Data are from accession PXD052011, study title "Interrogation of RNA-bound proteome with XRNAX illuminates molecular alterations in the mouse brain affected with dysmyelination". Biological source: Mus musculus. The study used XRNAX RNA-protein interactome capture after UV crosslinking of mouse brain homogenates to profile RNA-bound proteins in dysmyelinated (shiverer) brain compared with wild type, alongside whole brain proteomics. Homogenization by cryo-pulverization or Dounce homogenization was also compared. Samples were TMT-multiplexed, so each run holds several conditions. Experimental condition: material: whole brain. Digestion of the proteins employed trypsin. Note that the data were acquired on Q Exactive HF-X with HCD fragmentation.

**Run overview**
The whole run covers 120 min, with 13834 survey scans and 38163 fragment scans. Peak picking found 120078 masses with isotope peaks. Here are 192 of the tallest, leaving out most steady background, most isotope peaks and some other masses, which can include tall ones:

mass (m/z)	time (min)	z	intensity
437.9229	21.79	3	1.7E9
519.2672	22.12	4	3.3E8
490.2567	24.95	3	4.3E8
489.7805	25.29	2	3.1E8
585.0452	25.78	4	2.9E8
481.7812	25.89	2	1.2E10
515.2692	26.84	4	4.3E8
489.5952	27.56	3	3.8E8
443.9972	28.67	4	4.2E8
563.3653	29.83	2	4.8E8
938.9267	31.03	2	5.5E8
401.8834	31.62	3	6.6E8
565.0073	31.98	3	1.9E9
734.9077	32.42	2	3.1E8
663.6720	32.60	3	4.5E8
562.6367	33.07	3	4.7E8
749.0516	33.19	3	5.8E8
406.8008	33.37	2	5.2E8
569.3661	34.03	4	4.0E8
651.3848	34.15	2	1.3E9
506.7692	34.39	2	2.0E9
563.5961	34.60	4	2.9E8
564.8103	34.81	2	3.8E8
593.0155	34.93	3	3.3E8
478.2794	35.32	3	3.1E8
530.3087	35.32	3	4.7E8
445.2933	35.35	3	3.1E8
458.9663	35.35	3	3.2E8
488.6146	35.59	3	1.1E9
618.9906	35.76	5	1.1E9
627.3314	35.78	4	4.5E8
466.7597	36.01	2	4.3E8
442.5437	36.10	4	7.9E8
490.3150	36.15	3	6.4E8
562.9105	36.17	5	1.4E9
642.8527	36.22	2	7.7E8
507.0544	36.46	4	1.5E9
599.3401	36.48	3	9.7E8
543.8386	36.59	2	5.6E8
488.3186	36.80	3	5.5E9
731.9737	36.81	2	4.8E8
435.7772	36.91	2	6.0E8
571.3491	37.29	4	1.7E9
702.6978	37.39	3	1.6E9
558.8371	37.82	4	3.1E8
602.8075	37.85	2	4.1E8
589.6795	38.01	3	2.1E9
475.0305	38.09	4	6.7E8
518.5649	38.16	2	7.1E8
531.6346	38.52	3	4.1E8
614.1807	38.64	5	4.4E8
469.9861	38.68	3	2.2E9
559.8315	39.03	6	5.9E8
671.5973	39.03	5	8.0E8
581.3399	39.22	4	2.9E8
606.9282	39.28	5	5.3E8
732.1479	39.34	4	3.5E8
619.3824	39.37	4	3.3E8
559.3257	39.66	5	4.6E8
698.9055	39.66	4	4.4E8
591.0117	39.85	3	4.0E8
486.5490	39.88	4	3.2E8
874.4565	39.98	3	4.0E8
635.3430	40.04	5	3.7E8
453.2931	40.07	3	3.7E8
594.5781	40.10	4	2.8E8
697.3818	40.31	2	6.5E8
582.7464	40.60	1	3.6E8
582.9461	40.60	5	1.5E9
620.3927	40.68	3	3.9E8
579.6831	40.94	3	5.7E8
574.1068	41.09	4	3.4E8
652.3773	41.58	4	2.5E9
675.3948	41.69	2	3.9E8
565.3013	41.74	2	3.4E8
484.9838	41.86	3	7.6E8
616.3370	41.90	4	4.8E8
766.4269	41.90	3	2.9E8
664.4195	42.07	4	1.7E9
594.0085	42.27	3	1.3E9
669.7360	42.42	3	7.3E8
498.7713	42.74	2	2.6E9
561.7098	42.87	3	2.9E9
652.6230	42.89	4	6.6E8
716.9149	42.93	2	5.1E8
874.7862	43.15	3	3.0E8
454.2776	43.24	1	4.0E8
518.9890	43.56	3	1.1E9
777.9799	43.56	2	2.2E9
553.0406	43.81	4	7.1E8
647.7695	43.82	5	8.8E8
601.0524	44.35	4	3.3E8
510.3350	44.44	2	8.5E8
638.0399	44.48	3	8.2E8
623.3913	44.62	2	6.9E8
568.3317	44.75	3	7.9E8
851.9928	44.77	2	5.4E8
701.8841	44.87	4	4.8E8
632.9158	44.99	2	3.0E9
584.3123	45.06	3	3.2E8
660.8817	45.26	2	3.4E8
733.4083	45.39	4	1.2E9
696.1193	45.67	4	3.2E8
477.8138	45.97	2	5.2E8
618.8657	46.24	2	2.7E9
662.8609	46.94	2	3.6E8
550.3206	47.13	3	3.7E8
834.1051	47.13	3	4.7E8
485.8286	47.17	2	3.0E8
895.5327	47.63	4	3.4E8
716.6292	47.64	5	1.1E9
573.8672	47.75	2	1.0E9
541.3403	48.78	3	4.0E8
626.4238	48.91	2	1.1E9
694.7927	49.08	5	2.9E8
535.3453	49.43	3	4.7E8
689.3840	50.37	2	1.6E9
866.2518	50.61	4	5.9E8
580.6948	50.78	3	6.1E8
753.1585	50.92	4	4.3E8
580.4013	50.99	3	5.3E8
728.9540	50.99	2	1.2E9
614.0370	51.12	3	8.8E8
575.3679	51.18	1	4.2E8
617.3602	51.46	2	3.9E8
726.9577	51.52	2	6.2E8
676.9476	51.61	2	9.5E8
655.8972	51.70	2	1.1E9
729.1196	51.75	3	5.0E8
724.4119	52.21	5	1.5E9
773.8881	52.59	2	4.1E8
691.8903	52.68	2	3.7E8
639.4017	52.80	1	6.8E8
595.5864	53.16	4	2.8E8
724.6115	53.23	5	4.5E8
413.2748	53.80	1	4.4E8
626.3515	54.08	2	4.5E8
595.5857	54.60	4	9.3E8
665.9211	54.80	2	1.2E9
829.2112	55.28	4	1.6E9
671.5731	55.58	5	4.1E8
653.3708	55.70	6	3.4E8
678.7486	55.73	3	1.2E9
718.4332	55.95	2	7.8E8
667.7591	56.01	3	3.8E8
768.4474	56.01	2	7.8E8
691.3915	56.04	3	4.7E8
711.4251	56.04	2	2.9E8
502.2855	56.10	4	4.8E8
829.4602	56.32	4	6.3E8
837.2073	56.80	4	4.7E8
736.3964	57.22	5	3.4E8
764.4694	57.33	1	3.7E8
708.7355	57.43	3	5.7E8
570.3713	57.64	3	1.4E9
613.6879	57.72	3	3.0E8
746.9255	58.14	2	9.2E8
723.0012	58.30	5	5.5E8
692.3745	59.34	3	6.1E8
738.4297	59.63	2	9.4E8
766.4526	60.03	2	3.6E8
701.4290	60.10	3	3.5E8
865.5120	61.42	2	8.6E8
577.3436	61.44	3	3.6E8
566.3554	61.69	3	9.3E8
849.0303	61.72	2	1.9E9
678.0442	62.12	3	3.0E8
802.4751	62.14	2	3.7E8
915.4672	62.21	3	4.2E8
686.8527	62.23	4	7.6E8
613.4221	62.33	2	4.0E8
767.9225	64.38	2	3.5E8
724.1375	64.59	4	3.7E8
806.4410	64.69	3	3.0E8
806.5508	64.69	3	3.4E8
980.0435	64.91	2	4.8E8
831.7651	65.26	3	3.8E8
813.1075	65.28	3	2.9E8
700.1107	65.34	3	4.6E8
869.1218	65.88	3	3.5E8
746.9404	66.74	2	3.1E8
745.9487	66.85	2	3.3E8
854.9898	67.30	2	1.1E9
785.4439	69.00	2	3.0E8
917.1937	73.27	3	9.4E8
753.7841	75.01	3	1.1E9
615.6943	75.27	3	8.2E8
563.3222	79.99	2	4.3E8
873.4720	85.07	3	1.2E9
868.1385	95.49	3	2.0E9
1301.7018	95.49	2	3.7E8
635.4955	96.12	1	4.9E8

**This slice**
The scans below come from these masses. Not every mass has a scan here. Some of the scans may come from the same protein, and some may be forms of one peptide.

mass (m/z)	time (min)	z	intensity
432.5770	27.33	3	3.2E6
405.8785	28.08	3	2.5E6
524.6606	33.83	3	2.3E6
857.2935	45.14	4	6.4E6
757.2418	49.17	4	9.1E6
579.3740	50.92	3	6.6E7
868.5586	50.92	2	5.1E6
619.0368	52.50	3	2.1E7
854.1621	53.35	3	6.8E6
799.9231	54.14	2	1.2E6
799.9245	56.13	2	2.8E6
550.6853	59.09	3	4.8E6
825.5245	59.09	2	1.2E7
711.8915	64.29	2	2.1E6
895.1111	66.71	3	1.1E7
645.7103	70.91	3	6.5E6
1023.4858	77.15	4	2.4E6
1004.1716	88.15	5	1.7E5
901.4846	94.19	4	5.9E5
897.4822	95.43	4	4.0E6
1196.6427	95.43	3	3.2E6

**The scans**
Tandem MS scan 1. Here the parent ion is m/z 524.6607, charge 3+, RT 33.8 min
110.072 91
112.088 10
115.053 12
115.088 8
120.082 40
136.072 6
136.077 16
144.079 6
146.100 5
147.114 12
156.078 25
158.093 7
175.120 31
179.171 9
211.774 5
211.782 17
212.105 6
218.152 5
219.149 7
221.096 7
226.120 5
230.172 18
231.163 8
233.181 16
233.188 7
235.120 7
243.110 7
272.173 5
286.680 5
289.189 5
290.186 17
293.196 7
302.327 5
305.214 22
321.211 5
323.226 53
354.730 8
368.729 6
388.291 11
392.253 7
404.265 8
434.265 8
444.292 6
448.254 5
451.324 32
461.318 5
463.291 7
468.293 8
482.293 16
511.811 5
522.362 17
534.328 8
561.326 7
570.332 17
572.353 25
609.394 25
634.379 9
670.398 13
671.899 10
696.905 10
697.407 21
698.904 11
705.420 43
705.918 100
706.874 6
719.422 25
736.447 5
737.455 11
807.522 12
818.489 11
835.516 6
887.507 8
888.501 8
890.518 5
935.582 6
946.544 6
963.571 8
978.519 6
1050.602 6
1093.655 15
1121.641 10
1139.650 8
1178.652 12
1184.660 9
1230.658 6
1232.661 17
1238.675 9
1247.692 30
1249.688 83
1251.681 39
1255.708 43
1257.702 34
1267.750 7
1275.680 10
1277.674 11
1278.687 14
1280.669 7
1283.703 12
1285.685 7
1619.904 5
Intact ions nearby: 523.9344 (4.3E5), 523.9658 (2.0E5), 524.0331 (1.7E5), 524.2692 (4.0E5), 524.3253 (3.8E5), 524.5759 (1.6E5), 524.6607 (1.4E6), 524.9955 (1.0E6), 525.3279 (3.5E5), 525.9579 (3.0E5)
Labelled peaks: immonium R-NH3 (112.088), immonium F (120.082), b1(2+) (231.163), b2-NH3(2+) (286.680), intact tag (305.214), b3(2+) (368.729), y1 (451.324), b1 (461.318), b5(2+) (482.293), y2 (522.362), b7(2+) (561.326), b2-NH3 (572.353), y3 (609.394), b3-NH3 (719.422), b3 (736.447), y4 (737.455), a4 (807.522), b4-NH3 (818.489), b4 (835.516), a5 (935.582), b5-NH3 (946.544), b5 (963.571), b6 (1050.602), y7-H2O (1093.655), b7 (1121.641)
Best candidate: (+304.21)-RQFVQSAK(+304.21)
Reliability: very high, 99%
From: Talin-1 (Tln1, P26039)

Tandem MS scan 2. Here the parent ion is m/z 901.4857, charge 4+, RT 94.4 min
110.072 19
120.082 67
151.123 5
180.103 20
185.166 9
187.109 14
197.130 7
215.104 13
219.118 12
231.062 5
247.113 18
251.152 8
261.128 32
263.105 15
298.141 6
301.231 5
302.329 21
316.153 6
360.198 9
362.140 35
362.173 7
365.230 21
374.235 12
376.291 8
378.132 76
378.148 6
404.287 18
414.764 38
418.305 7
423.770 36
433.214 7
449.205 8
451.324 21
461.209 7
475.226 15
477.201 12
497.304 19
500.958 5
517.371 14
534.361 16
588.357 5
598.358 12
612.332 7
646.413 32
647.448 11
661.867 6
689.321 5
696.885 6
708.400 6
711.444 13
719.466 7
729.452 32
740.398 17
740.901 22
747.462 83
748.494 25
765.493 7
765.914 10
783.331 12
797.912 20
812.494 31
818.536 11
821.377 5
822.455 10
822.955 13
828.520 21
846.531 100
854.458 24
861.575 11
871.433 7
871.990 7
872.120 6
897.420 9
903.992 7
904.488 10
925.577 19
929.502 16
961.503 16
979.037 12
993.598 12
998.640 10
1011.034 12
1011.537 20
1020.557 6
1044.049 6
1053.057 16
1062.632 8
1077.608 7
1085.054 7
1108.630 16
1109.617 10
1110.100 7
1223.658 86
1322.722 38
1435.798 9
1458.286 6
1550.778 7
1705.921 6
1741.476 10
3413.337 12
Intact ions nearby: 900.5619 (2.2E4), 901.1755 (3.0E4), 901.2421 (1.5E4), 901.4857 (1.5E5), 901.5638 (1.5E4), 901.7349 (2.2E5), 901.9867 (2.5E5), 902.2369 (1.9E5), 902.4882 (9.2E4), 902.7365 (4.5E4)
Labelled peaks: immonium H (110.072), immonium F (120.082), int(DV-CO) (187.109), int(DV) (215.104), int(M(+15.99)V-CO) (219.118), int(DD) (231.062), int(M(+15.99)V) (247.113), int(HL) (251.152), int(IM(+15.99)) (261.128), int(FD) (263.105), int(LDS-H2O) (298.141), int(LDS) (316.153), int(VIM(+15.99)) (360.198), int(M(+15.99)VD) (362.140), int(VFD) (362.173), a1 (376.291), int(FDD) (378.132), b1 (404.287), y1 (451.324), int(M(+15.99)VDV) (461.209), int(DVIM(+15.99)) (475.226), int(VFDD) (477.201), b2 (517.371), y2-CH4SO (534.361), y2 (598.358), b3 (646.413), y3-CH4SO (647.448), y10(2+) (696.885), y11-CH4SO(2+) (708.400), y3 (711.444), a4 (719.466), b4-H2O (729.452), y11(2+) (740.398), y11(2+) isotope (740.901), b4 (747.462), y4-CH4SO (748.494), y12-CH4SO(2+) (765.914), y12(2+) (797.912), y4 (812.494), a5 (818.536), y13-CH4SO(2+) (822.455), y13-CH4SO(2+) isotope (822.955), b5-H2O (828.520), b5 (846.531), y13(2+) (854.458), y5-CH4SO (861.575), y14-CH4SO(2+) (871.990), y14(2+) (903.992), y14(2+) isotope (904.488), y5 (925.577), y15-CH4SO(2+) (929.502), y15(2+) (961.503), y16-CH4SO(2+) (979.037), b6 (993.598), y6-CH4SO (998.640), y16(2+) (1011.034), y16(2+) isotope (1011.537), y6 (1062.632), b7 (1108.630), b8 (1223.658), b9 (1322.722), b10 (1435.798)
Best candidate: (+304.21)-VLETVFDDVIM(+15.99)VDVLDSGDSAHLTLM(+15.99)K(+304.21)
Reliability: very high, 99%
From: Glycogenin-1 (Gyg1, Q9R062)

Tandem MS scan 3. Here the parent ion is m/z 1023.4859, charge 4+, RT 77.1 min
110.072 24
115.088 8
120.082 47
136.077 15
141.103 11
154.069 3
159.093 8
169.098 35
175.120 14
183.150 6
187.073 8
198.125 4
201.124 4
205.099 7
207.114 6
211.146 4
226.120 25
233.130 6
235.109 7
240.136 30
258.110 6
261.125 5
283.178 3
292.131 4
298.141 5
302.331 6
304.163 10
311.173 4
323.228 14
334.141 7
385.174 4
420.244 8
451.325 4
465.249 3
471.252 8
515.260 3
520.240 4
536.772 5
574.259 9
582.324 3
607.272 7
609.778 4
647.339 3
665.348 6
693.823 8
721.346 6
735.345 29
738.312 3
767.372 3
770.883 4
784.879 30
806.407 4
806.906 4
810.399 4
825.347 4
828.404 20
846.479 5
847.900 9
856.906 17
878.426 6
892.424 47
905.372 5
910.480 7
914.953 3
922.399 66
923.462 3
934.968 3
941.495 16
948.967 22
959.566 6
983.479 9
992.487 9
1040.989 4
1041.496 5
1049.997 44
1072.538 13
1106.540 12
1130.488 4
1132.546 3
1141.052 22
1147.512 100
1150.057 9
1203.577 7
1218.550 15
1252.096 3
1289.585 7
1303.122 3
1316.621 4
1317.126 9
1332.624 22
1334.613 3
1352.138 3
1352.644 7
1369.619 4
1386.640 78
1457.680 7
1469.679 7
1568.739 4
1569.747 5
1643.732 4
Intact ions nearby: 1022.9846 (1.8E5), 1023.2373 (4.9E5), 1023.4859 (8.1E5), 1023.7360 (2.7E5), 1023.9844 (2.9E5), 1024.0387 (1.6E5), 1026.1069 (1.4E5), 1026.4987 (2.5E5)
Labelled peaks: immonium H (110.072), immonium F (120.082), immonium Y (136.077), int(AP-CO) (141.103), int(AP) (169.098), y1 (175.120), int(GE) (187.073), int(PQ-CO) (198.125), int(LS) (201.124), int(FG) (205.099), int(SF-CO) (207.114), int(PQ) (226.120), int(SF) (235.109), int(APA) (240.136), int(GEA) (258.110), int(SFG) (292.131), int(EAP) (298.141), y2 (304.163), int(APAA) (311.173), int(FGE) (334.141), b1 (420.244), int(PAAPQ) (465.249), y4 (520.240), y10(2+) (574.259), y5 (607.272), y11(2+) (609.778), b4-H2O (647.339), b4 (665.348), y13(2+) (693.823), b10(2+) (735.345), y6 (738.312), b11(2+) (784.879), b5-H2O (810.399), y7 (825.347), b5 (828.404), b13-H2O(2+) (847.900), b13(2+) (856.906), b14(2+) (892.424), y8-NH3 (905.372), y8 (922.399), b6 (941.495), b15(2+) (948.967), b16-H2O(2+) (983.479), b16(2+) (992.487), b17-H2O(2+) (1040.989), b17-H2O(2+) isotope (1041.496), b17(2+) (1049.997), b7 (1072.538), b18(2+) (1106.540), y10-NH3 (1130.488), b19-H2O(2+) (1141.052), y10 (1147.512), b19(2+) (1150.057), b8 (1203.577), y11 (1218.550), b21(2+) (1252.096), y12 (1289.585), b22(2+) (1316.621), b22(2+) isotope (1317.126), b9 (1332.624), b23(2+) (1352.138), b23(2+) isotope (1352.644), y13-NH3 (1369.619), y13 (1386.640), y14 (1457.680), b10 (1469.679), b11 (1568.739), b11 isotope (1569.747), y16 (1643.732)
Best candidate: (+304.21)-DASSYLMMEHVSGALSDLSFGEAPAAPQPSMSSEER picked at isotope +2
Reliability: very high, 99%
From: Glycogenin-1 (Gyg1, Q9R062)

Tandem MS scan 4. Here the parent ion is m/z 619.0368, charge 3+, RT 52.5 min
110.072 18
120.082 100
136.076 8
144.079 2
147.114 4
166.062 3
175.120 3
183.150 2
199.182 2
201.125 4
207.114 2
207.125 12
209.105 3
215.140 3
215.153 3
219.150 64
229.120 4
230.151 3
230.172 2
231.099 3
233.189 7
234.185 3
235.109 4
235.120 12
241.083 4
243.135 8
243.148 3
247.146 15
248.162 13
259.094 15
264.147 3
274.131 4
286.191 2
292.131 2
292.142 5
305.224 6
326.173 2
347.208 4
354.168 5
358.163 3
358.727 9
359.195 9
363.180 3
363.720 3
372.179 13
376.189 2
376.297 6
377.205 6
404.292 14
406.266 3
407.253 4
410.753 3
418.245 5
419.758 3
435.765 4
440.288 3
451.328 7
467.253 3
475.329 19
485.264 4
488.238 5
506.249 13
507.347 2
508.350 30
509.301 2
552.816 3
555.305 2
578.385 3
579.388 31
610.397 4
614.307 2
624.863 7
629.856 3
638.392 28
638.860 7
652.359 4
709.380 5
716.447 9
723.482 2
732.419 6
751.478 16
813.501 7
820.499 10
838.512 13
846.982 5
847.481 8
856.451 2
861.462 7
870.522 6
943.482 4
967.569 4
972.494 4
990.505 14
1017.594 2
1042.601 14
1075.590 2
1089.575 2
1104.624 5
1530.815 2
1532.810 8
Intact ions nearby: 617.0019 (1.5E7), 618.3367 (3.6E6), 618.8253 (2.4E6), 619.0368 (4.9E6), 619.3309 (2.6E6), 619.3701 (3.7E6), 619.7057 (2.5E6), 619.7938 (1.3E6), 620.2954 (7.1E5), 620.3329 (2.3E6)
Labelled peaks: immonium H (110.072), immonium F (120.082), immonium Y (136.076), int(IS) (201.125), int(AY-CO) (207.114), int(PH-CO) (207.125), int(HA) (209.105), int(AY) (235.109), int(PH) (235.120), int(SFG) (292.131), int(GPH) (292.142), y4(2+) (358.727), int(GPHA) (363.180), a1 (376.297), b1 (404.292), y5(2+) (407.253), y6(2+) (435.765), y1 (451.328), b2 (475.329), y2 (508.350), y7(2+) (509.301), y8(2+) (552.816), y3 (579.388), a3 (610.397), b9-H2O(2+) (629.856), b3 (638.392), b9(2+) (638.860), y4 (716.447), a4 (723.482), b4 (751.478), y5 (813.501), b5-H2O (820.499), b5 (838.512), y6 (870.522), b6-H2O (967.569), y7 (1017.594), b7 (1042.601), y8 (1104.624)
Best candidate: (+304.21)-VAYISFGPHAGK(+304.21)
Reliability: very high, 99%
From: Large ribosomal subunit protein eL14 (Rpl14, Q9CR57)

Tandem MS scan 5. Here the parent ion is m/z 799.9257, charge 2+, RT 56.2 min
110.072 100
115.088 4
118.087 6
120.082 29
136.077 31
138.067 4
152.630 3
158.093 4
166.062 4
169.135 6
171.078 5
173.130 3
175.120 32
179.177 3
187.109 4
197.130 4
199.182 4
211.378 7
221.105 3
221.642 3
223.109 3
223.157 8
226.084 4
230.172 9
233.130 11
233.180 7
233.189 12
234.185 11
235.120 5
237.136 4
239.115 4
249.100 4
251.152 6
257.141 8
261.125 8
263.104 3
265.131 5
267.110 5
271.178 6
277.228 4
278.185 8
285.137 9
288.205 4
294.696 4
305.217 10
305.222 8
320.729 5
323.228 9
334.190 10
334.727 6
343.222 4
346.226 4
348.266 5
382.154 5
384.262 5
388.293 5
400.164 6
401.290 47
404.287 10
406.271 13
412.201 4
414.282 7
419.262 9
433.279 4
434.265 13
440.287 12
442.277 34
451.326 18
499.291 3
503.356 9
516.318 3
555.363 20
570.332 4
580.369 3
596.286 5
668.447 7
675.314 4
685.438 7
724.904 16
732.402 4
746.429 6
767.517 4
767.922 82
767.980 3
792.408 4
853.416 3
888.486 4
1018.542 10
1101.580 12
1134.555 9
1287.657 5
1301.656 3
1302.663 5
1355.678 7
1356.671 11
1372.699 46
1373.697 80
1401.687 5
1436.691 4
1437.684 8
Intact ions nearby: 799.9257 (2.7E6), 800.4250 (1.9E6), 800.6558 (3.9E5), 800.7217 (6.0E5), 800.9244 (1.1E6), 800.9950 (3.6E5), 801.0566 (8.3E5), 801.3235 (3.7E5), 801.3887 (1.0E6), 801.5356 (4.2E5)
Labelled peaks: y1-NH3 (158.093), y1 (175.120), y2-NH3 (271.178), y2 (288.205), intact tag (305.217), y3-NH3 (384.262), y3 (401.290), y4-NH3 (499.291), y4 (516.318), y6 (746.429), precursor-CH4SO(2+) (767.922), b5 (853.416), b6-CH4SO (888.486), y9 (1018.542), y10-CH4SO (1101.580), b8-CH4SO (1134.555)
Best candidate: (+304.21)-EM(+15.99)GNTVMDIIR
Reliability: high, 90%
From: CD82 antigen (Cd82, P40237)

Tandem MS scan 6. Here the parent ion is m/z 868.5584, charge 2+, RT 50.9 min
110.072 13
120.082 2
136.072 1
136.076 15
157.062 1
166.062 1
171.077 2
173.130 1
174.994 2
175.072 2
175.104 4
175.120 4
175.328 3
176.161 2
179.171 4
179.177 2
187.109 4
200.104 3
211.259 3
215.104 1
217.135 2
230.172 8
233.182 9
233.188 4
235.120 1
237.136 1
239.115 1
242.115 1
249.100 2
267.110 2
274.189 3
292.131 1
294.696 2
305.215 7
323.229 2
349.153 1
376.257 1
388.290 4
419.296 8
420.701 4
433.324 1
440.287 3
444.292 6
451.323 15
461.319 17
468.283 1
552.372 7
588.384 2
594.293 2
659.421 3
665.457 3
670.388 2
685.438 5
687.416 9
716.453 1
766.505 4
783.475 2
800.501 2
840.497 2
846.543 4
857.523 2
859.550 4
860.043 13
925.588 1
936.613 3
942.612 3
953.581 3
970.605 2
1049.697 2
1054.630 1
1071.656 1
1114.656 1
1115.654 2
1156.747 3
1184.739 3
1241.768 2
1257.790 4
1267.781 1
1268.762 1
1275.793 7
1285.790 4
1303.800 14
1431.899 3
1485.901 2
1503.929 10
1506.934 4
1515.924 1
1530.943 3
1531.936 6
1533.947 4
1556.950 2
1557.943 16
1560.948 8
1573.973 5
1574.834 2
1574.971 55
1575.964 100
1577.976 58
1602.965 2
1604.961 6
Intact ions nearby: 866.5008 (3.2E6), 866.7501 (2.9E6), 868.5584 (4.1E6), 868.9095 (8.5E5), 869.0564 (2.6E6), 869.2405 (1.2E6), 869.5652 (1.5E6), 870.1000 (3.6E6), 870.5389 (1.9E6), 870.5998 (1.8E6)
Labelled peaks: intact tag (305.215), a1 (433.324), y1 (451.323), b1 (461.319), y2 (552.372), a3 (659.421), y3 (665.457), b3-NH3 (670.388), b3 (687.416), y4 (766.505), b4-NH3 (783.475), b4 (800.501), b5-NH3 (840.497), b5 (857.523), precursor-H2O(2+) (859.550), precursor-NH3(2+) (860.043), y6 (936.613), a6 (942.612), b6-NH3 (953.581), b6 (970.605), y7 (1049.697), b7-NH3 (1054.630), b7 (1071.656), a8 (1156.747), b8 (1184.739), y9-H2O (1257.790), b9-H2O (1267.781), b9-NH3 (1268.762), y9 (1275.793), b9 (1285.790)
Best candidate: (+304.21)-RPELGITLTK(+304.21)
Reliability: very high, 99%
From: Glycogenin-1 (Gyg1, Q9R062)

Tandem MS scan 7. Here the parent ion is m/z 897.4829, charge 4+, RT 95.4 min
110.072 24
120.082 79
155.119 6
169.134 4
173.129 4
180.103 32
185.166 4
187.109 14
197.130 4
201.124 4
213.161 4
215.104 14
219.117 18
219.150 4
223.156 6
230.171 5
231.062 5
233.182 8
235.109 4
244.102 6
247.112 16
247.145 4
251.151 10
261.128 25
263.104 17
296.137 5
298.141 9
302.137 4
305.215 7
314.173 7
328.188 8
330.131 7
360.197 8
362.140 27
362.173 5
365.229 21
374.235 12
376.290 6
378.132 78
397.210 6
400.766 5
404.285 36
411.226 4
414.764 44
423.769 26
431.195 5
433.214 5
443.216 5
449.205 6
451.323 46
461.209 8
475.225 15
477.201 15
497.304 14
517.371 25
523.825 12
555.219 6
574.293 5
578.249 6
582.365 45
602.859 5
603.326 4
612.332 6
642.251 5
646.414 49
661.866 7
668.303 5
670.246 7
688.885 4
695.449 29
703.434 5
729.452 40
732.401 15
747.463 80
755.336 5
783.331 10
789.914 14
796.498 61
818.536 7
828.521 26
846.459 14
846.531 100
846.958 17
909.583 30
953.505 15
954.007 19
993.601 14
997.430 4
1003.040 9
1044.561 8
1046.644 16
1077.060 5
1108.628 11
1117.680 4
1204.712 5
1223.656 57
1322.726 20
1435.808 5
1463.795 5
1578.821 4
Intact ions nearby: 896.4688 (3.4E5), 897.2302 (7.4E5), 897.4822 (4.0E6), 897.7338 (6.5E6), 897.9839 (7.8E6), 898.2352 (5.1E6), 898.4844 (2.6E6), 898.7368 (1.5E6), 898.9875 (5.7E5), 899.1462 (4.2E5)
Compared with scan 2, the neutral mass is about 16.01 Da lighter. Recurring here: scan 2's b4, b5, b6, b7, b8, b9, b10 and y1. Shifted by that mass, divided by the ion's charge: scan 2's y3 to 695.449, y4 to 796.498, y5 to 909.583, y6 to 1046.644, y10(2+) to 688.885.
Labelled peaks: immonium H (110.072), immonium F (120.082), int(TV-CO) (173.129), int(VI-CO) (185.166), int(DV-CO) (187.109), int(TV) (201.124), int(VI) (213.161), int(DV) (215.104), int(M(+15.99)V-CO) (219.117), int(VF-CO) (219.150), int(HL-CO) (223.156), int(DD) (231.062), int(FD-CO) (235.109), int(M(+15.99)V) (247.112), int(VF) (247.145), int(HL) (251.151), int(IM(+15.99)) (261.128), int(FD) (263.104), int(SAH) (296.137), intact tag (305.215), int(VDV) (314.173), int(DVI) (328.188), int(DDV) (330.131), int(VIM(+15.99)) (360.197), int(M(+15.99)VD) (362.140), int(VFD) (362.173), a1 (376.290), int(FDD) (378.132), b1 (404.285), int(DDVI) (443.216), y1 (451.323), int(M(+15.99)VDV) (461.209), int(DVIM(+15.99)) (475.225), int(VFDD) (477.201), b2 (517.371), y6(2+) (523.825), y2 (582.365), y8(2+) (602.859), b3 (646.414), y10(2+) (688.885), y3 (695.449), b4-H2O (729.452), y11(2+) (732.401), b4 (747.463), y12(2+) (789.914), y4 (796.498), a5 (818.536), b5-H2O (828.521), y13(2+) (846.459), b5 (846.531), y13(2+) isotope (846.958), y5 (909.583), y15(2+) (953.505), y15(2+) isotope (954.007), b6 (993.601), y16(2+) (1003.040), y6 (1046.644), b7 (1108.628), y7 (1117.680), y8 (1204.712), b8 (1223.656), b9 (1322.726), b10 (1435.808), y11 (1463.795), y12 (1578.821)
Best candidate: (+304.21)-VLETVFDDVIM(+15.99)VDVLDSGDSAHLTLMK(+304.21)
Reliability: very high, 99%
From: Glycogenin-1 (Gyg1, Q9R062)

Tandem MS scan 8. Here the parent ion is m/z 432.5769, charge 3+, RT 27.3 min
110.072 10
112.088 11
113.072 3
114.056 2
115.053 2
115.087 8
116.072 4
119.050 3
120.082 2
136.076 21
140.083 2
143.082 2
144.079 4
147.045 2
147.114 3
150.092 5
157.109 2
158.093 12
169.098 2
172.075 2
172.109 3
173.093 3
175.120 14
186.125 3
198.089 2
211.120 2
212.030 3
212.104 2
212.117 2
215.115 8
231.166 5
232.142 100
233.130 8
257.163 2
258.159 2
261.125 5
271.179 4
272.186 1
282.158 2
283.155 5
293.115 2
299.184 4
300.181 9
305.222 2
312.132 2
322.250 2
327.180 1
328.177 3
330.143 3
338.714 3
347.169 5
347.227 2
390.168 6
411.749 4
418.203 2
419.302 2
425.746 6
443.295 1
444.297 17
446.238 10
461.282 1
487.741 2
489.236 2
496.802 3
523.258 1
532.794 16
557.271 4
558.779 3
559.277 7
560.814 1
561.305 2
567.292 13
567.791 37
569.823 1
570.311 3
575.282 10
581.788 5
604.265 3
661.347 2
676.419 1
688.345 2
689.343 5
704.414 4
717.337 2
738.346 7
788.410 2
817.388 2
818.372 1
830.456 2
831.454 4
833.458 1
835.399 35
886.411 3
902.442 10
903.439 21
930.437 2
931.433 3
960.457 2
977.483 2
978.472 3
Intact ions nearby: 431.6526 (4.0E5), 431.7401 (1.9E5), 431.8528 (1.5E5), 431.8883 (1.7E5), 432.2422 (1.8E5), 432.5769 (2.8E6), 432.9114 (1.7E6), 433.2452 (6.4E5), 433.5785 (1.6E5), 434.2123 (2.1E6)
Labelled peaks: immonium R-NH3 (112.088), immonium Y (136.076), y1-H2O (157.109), y1-NH3 (158.093), y1 (175.120), y2-NH3 (215.115), b1(2+) (231.166), y2 (232.142), int(PY-CO) (233.130), int(PY) (261.125), b2-NH3(2+) (271.179), int(YE) (293.115), y3-NH3 (330.143), y3 (347.169), int(PYE) (390.168), y7(2+) (418.203), b4(2+) (425.746), y4 (446.238), int(PYEV) (489.236), b6(2+) (532.794), y5-H2O (557.271), b7(2+) (561.305), y5 (575.282), int(PYEVD) (604.265), b3-NH3 (704.414), y6 (738.346), y7-H2O (817.388), y7-NH3 (818.372), b4-NH3 (833.458), y7 (835.399)
Best candidate: (+304.21)-RPYEVDGR
Reliability: very high, 99%
From: Scaffold attachment factor B1 (Safb, D3YXK2)

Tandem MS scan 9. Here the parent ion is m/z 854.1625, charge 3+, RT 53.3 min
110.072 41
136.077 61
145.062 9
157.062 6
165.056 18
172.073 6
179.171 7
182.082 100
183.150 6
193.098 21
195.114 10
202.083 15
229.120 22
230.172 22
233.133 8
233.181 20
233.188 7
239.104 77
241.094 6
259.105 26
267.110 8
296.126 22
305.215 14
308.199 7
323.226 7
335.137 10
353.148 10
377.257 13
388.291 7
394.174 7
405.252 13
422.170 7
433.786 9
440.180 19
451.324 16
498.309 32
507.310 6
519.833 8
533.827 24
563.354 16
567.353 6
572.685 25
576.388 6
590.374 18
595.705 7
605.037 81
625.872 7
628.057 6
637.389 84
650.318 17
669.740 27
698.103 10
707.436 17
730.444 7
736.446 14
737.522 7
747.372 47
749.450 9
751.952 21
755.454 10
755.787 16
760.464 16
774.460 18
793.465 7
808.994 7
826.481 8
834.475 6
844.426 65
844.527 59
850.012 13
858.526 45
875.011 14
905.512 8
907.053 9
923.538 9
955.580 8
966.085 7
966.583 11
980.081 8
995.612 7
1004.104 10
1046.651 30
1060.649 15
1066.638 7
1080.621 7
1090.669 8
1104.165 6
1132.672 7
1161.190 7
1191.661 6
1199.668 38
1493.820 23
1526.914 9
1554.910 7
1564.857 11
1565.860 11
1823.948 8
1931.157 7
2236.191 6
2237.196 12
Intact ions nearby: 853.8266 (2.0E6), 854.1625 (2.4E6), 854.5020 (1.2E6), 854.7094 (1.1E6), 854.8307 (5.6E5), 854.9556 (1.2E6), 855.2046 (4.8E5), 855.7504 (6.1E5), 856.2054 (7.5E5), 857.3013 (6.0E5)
Labelled peaks: nothing assigned
Best candidate: no confident match

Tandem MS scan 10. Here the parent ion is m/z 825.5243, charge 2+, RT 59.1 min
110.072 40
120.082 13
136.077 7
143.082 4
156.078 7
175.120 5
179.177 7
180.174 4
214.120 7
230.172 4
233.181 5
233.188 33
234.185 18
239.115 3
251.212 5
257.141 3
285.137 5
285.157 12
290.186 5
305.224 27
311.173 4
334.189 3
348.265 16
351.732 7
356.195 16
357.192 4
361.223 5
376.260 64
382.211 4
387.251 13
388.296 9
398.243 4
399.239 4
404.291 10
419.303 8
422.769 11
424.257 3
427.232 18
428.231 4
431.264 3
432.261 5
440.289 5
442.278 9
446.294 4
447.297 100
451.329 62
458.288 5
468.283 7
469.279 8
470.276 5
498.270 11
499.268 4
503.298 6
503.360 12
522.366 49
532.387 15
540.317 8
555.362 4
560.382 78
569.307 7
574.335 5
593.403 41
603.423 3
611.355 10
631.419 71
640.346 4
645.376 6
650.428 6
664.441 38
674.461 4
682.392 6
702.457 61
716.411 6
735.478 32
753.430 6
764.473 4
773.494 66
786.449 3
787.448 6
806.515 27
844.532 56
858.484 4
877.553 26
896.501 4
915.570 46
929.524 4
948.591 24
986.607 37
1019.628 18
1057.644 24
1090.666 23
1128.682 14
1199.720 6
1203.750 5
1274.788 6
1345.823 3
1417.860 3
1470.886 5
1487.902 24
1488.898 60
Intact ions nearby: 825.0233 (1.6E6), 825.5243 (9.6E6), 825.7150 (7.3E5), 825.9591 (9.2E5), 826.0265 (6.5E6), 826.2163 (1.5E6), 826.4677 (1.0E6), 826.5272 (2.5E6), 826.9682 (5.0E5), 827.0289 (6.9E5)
Labelled peaks: int(AA) (143.082), int(AAA) (214.120), int(AAAA) (285.157), b1 (376.260), a2 (419.303), b2 (447.297), y1 (451.329), y2 (522.366), a3 (532.387), b3 (560.382), y3 (593.403), a4 (603.423), b4 (631.419), y4 (664.441), a5 (674.461), b5 (702.457), y5 (735.478), b6 (773.494), y6 (806.515), b7 (844.532), y7 (877.553), b8 (915.570), y8 (948.591), b9 (986.607), y9 (1019.628), b10 (1057.644), y10 (1090.666), b11 (1128.682), b12 (1199.720), y11 (1203.750), y12 (1274.788)
Best candidate: (+304.21)-AAIAAAAAAAAAK(+304.21)
Reliability: very high, 99%
From: Large ribosomal subunit protein eL14 (Rpl14, Q9CR57)

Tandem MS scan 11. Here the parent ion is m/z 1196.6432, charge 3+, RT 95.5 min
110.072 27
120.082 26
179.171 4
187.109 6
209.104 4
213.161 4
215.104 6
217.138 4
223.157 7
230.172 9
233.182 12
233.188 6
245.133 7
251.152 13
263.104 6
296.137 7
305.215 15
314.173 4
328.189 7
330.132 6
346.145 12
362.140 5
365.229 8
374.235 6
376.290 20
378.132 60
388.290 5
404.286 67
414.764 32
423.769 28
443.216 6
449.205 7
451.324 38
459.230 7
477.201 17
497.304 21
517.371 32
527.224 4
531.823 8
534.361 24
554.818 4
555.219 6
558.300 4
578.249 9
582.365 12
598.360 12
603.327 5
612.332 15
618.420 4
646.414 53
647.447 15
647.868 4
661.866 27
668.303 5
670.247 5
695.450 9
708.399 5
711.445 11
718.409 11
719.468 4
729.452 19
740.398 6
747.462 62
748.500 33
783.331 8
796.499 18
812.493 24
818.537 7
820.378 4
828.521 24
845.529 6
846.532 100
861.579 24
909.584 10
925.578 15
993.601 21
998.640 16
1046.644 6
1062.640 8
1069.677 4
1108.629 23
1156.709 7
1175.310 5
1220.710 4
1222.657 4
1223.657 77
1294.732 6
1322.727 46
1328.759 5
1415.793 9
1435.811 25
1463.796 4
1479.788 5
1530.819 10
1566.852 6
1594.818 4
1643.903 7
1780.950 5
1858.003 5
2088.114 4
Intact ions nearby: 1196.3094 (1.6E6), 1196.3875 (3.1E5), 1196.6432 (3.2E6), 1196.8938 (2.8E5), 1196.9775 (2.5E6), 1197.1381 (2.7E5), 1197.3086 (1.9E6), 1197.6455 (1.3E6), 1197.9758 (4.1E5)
Labelled peaks: immonium H (110.072), immonium F (120.082), int(DV-CO) (187.109), int(AH) (209.104), int(VI) (213.161), int(DV) (215.104), int(IM-CO) (217.138), int(HL-CO) (223.157), int(IM) (245.133), int(HL) (251.152), int(FD) (263.104), int(SAH) (296.137), intact tag (305.215), int(VDV) (314.173), int(DVI) (328.189), int(DDV) (330.132), int(MVD) (346.145), a1 (376.290), int(FDD) (378.132), b1 (404.286), int(DDVI) (443.216), y1 (451.324), int(DVIM) (459.230), int(VFDD) (477.201), b2 (517.371), y6(2+) (531.823), y2-CH4SO (534.361), y2 (598.360), a3 (618.420), b3 (646.414), y3-CH4SO (647.447), y11-CH4SO(2+) (708.399), y3 (711.445), a4 (719.468), b4-H2O (729.452), y11(2+) (740.398), b4 (747.462), y4 (812.493), a5 (818.537), b5-H2O (828.521), b5 (846.532), y5-CH4SO (861.579), y5 (925.578), b6 (993.601), y6-CH4SO (998.640), y6 (1062.640), y7-CH4SO (1069.677), b7 (1108.629), y8-CH4SO (1156.709), y8 (1220.710), b8 (1223.657), a9 (1294.732), b9 (1322.727), y10-CH4SO (1328.759), y11-CH4SO (1415.793), b10 (1435.811), y11 (1479.788), y12-CH4SO (1530.819), b11 (1566.852), y12 (1594.818), y13-CH4SO (1643.903), b13 (1780.950), y15-CH4SO (1858.003), y17-CH4SO (2088.114)
Best candidate: (+304.21)-VLETVFDDVIMVDVLDSGDSAHLTLM(+15.99)K(+304.21) picked at isotope +1
Reliability: very high, 98%
From: Glycogenin-1 (Gyg1, Q9R062)

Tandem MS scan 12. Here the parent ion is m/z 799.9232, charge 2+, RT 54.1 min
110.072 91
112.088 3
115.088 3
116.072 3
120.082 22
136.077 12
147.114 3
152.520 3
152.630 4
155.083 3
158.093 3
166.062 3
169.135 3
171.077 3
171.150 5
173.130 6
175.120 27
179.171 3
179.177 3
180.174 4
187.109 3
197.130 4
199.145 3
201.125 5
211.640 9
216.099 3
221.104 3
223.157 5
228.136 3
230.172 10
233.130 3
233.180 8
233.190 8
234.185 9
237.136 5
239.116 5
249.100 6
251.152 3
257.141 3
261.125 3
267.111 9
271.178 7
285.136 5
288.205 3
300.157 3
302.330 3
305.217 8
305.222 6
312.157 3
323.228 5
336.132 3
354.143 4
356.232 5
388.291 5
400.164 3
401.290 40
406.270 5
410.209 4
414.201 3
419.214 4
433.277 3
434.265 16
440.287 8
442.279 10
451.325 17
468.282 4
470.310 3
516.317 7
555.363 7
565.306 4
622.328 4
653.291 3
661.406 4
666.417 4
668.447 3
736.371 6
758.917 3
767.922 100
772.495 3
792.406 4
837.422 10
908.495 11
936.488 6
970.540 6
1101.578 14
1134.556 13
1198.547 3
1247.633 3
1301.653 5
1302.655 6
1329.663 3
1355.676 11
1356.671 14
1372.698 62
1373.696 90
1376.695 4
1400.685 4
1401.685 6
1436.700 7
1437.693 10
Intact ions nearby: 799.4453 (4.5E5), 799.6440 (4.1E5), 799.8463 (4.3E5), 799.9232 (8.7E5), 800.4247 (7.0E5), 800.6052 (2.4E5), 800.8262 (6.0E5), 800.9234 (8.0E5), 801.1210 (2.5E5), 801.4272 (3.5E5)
Same precursor as scan 5, but 2 min earlier. A modification may sit on another residue here, which would move the fragments between the two sites. Shared peaks include scan 5's y1, y2, y3 and y4.
Labelled peaks: immonium R-NH3 (112.088), y1-NH3 (158.093), y1 (175.120), y2-NH3 (271.178), y2 (288.205), intact tag (305.217), y3 (401.290), a1 (406.270), b1 (434.265), y4 (516.317), b2 (565.306), b3 (622.328), b4 (736.371), precursor-CH4SO(2+) (767.922), b5 (837.422), a6 (908.495), b6 (936.488), y9-CH4SO (970.540), y10-CH4SO (1101.578), b8-CH4SO (1134.556), b8 (1198.547), b9-CH4SO (1247.633)
Best candidate: (+304.21)-EMGNTVM(+15.99)DIIR
Reliability: very high, 99%
From: CD82 antigen (Cd82, P40237)

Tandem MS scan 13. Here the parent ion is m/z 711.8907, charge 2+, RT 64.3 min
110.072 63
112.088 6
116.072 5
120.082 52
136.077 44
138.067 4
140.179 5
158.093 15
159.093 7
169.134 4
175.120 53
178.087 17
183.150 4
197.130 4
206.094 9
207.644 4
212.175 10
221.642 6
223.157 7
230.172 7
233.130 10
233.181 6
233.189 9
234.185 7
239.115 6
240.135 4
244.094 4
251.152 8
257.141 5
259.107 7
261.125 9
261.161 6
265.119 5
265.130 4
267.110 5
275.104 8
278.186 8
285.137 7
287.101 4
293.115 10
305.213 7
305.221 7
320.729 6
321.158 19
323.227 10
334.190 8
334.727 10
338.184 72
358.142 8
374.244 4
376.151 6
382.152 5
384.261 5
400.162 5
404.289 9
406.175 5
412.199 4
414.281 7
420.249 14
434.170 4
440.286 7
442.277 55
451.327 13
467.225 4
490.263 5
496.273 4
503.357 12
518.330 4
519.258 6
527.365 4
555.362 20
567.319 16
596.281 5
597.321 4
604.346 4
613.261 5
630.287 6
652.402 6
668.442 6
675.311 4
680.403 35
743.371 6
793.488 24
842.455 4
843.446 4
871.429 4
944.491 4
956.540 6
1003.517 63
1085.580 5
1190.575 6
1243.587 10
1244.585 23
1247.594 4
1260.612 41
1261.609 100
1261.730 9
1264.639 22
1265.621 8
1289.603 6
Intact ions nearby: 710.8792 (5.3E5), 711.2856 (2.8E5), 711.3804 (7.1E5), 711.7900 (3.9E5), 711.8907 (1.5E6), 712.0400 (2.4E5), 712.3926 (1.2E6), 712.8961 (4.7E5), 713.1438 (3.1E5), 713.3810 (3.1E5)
Labelled peaks: immonium R-NH3 (112.088), immonium F (120.082), immonium Y (136.077), y1-NH3 (158.093), y1 (175.120), intact tag (305.213), y2-NH3 (321.158), y2 (338.184), int(FLI) (374.244), b1 (420.249), y3 (467.225), b2 (567.319), y4-NH3 (613.261), y4 (630.287), a3 (652.402), b3 (680.403), y5 (743.371), b4 (793.488), b5 (956.540), y7 (1003.517), b6 (1085.580)
Best candidate: (+304.21)-DFLIYEYR
Reliability: very high, 99%
From: Sodium channel regulatory subunit beta-3 (Scn3b, Q8BHK2)

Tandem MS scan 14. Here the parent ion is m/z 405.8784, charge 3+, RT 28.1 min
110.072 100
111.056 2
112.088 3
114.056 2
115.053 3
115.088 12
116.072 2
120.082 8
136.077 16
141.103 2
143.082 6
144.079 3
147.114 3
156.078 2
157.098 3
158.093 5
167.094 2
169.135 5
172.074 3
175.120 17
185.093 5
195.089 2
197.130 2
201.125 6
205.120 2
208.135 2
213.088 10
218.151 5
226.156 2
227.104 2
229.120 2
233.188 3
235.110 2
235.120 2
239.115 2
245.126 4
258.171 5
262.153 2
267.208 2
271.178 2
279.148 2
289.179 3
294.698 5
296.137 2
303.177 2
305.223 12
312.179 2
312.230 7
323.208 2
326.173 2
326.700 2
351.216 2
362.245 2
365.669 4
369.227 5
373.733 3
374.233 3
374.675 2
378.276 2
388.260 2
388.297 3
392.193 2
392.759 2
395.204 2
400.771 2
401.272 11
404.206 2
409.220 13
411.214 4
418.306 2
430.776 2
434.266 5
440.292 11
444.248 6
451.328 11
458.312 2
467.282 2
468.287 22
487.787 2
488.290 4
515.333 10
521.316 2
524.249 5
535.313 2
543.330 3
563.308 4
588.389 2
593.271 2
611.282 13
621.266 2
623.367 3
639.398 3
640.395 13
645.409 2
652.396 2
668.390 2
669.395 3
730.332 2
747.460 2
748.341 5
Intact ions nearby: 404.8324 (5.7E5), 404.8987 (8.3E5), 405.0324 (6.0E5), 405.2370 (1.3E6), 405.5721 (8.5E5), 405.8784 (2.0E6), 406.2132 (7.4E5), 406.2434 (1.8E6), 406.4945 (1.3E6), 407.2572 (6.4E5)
Labelled peaks: immonium H (110.072), immonium R-NH3 (112.088), immonium F (120.082), immonium Y (136.077), y1-NH3 (158.093), y1 (175.120), int(FS) (235.110), y2-NH3 (245.126), y2 (262.153), b2(2+) (303.177), y6-H2O(2+) (365.669), y6(2+) (374.675), y3-NH3 (392.193), b4(2+) (404.206), y3 (409.220), y4 (524.249), y5-H2O (593.271), y5 (611.282), y6-H2O (730.332), y6 (748.341)
Best candidate: (+304.21)-YHSDFSR
Reliability: very high, 99%
From: Scaffold attachment factor B1 (Safb, D3YXK2)

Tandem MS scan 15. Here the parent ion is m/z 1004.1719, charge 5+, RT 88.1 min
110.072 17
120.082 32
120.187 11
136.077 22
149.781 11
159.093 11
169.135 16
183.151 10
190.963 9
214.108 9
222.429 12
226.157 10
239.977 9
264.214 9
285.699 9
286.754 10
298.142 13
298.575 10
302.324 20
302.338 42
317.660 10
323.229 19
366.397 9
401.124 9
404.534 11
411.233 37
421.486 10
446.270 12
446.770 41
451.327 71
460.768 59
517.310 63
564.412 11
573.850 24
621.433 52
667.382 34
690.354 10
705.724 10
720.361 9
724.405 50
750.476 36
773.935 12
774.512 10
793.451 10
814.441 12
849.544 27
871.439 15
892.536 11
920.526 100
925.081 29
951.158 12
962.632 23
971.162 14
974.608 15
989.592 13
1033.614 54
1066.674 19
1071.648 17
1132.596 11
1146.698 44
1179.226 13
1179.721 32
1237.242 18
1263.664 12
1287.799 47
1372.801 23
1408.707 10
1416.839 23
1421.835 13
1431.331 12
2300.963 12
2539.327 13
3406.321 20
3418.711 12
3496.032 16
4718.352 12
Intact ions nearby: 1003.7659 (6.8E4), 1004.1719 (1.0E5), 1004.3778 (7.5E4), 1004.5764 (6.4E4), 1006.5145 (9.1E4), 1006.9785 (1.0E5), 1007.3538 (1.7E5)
Labelled peaks: immonium F (120.082), int(PEA) (298.142), y1 (451.327), y2 (564.412), y3 (621.433), b3 (667.382), b4 (724.405), y4 (750.476), int(IVK(+304.21)E) (774.512), y5 (849.544), a6 (892.536), b6 (920.526), y11(2+) (925.081), y6 (962.632), y12(2+) (974.608), b7 (1033.614), y14(2+) (1066.674), b8 (1146.698), y16(2+) (1179.721), y17(2+) (1237.242), y9 (1287.799), y20(2+) (1372.801), y10 (1416.839)
Best candidate: (+304.21)-SFQGPVLIGSAQGGVNIEDVAAEN(+0.98)PEAIVK(+304.21)EPIDIVEGIK(+304.21)
Reliability: moderate, 65%
Next best: (+304.21)-SFQGPVLIGSAQGGVNIEDVAAENPEAIVK(+304.21)EPIDIVEGIK(+304.21) picked at isotope +1 [very low, 20%]; other [very low, 15%]
From: Succinate--CoA ligase [ADP-forming] subunit beta, mitochondrial (Sucla2, Q9Z2I9)

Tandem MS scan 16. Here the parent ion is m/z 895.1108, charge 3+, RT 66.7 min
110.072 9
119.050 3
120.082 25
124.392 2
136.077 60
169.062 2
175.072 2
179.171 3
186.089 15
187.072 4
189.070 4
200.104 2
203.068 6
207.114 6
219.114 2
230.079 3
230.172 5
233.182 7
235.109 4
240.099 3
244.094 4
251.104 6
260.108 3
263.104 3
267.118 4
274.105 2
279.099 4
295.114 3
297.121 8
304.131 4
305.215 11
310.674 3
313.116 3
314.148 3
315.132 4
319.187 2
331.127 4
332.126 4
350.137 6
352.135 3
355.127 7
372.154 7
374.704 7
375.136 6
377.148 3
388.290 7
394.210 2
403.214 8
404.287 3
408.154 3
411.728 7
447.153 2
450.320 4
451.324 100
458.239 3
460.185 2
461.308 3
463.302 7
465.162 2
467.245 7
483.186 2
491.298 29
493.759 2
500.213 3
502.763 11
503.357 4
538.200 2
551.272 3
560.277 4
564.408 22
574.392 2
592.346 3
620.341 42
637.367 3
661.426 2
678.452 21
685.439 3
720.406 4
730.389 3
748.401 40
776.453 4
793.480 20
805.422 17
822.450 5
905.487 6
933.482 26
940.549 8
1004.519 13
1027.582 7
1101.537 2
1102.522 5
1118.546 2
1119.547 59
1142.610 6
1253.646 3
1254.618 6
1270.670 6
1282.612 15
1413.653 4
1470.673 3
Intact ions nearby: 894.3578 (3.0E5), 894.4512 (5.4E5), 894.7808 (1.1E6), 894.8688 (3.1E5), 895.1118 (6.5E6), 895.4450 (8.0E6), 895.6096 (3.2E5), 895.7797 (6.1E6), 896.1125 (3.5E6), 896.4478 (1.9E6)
Labelled peaks: immonium F (120.082), immonium Y (136.077), int(DS-CO) (175.072), int(QG) (186.089), int(AD) (187.072), int(MG) (189.070), int(QA) (200.104), int(DS) (203.068), int(SF-CO) (207.114), int(DN) (230.079), int(SF) (235.109), int(GAD) (244.094), int(DY-CO) (251.104), int(MGA) (260.108), int(FD) (263.104), int(YM-CO) (267.118), int(ADS) (274.105), int(DY) (279.099), int(YM) (295.114), int(EQG-H2O) (297.121), intact tag (305.215), int(QGQ) (314.148), int(EQG) (315.132), int(GADS) (331.127), int(ADY) (350.137), int(YMG) (352.135), int(GQAD) (372.154), int(MGAD) (375.136), int(FDN) (377.148), y1 (451.324), a1 (463.302), int(DSFD) (465.162), b1 (491.298), y2 (564.408), a2 (592.346), b2 (620.341), y3-NH3 (661.426), y3 (678.452), a3 (720.406), b3-H2O (730.389), b3 (748.401), y4-NH3 (776.453), y4 (793.480), b4 (805.422), a5 (905.487), b5 (933.482), y5 (940.549), b6 (1004.519), y6 (1027.582), b7-H2O (1101.537), b7-NH3 (1102.522), b7 (1119.547), y7 (1142.610), y9-NH3 (1253.646), a8 (1254.618), y9 (1270.670), b8 (1282.612), b9 (1413.653), b10 (1470.673)
Best candidate: (+304.21)-WEQGQADYMGADSFDNIK(+304.21)
Reliability: very high, 99%
From: Glycogenin-1 (Gyg1, Q9R062)

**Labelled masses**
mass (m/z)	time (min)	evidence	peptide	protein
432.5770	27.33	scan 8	(+304.21)-RPYEVDGR	Safb
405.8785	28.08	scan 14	(+304.21)-YHSDFSR	Safb
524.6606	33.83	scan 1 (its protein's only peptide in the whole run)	(+304.21)-RQFVQSAK(+304.21)	Tln1 (rests on one peptide)
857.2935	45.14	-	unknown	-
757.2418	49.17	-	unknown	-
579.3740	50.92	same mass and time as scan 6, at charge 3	(+304.21)-RPELGITLTK(+304.21)	Gyg1
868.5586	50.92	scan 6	(+304.21)-RPELGITLTK(+304.21)	Gyg1
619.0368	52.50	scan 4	(+304.21)-VAYISFGPHAGK(+304.21)	Rpl14
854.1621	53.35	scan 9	unknown	-
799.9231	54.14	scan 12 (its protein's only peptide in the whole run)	(+304.21)-EMGNTVM(+15.99)DIIR	Cd82 (rests on one peptide)
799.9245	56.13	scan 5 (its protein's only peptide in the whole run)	(+304.21)-EM(+15.99)GNTVMDIIR	Cd82 (rests on one peptide)
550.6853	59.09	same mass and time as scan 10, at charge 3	(+304.21)-AAIAAAAAAAAAK(+304.21)	Rpl14
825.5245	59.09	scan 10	(+304.21)-AAIAAAAAAAAAK(+304.21)	Rpl14
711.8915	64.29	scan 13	(+304.21)-DFLIYEYR	Scn3b
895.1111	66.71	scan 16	(+304.21)-WEQGQADYMGADSFDNIK(+304.21)	Gyg1
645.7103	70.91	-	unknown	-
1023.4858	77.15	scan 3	(+304.21)-DASSYLMMEHVSGALSDLSFGEAPAAPQPSMSSEER picked at isotope +2	Gyg1
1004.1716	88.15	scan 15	(+304.21)-SFQGPVLIGSAQGGVNIEDVAAEN(+0.98)PEAIVK(+304.21)EPIDIVEGIK(+304.21) (uncertain)	Sucla2
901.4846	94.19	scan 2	(+304.21)-VLETVFDDVIM(+15.99)VDVLDSGDSAHLTLM(+15.99)K(+304.21)	Gyg1
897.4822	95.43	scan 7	(+304.21)-VLETVFDDVIM(+15.99)VDVLDSGDSAHLTLMK(+304.21)	Gyg1
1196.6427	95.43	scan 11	(+304.21)-VLETVFDDVIMVDVLDSGDSAHLTLM(+15.99)K(+304.21) picked at isotope +1	Gyg1

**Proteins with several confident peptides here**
- Scans 2, 3, 6, 7, 11 and 16: 4 peptides of Glycogenin-1 (Gyg1, Q9R062). These scans cover residues 50-86, 269-304 and 308-325 of its 333 residues.
- Scans 4 and 10: 2 peptides of Large ribosomal subunit protein eL14 (Rpl14, Q9CR57). These scans cover residues 12-23 and 148-160 of its 217 residues.
- Scans 8 and 14: 2 peptides of Scaffold attachment factor B1 (Safb, D3YXK2). These scans cover residues 733-740 and 758-764 of its 937 residues.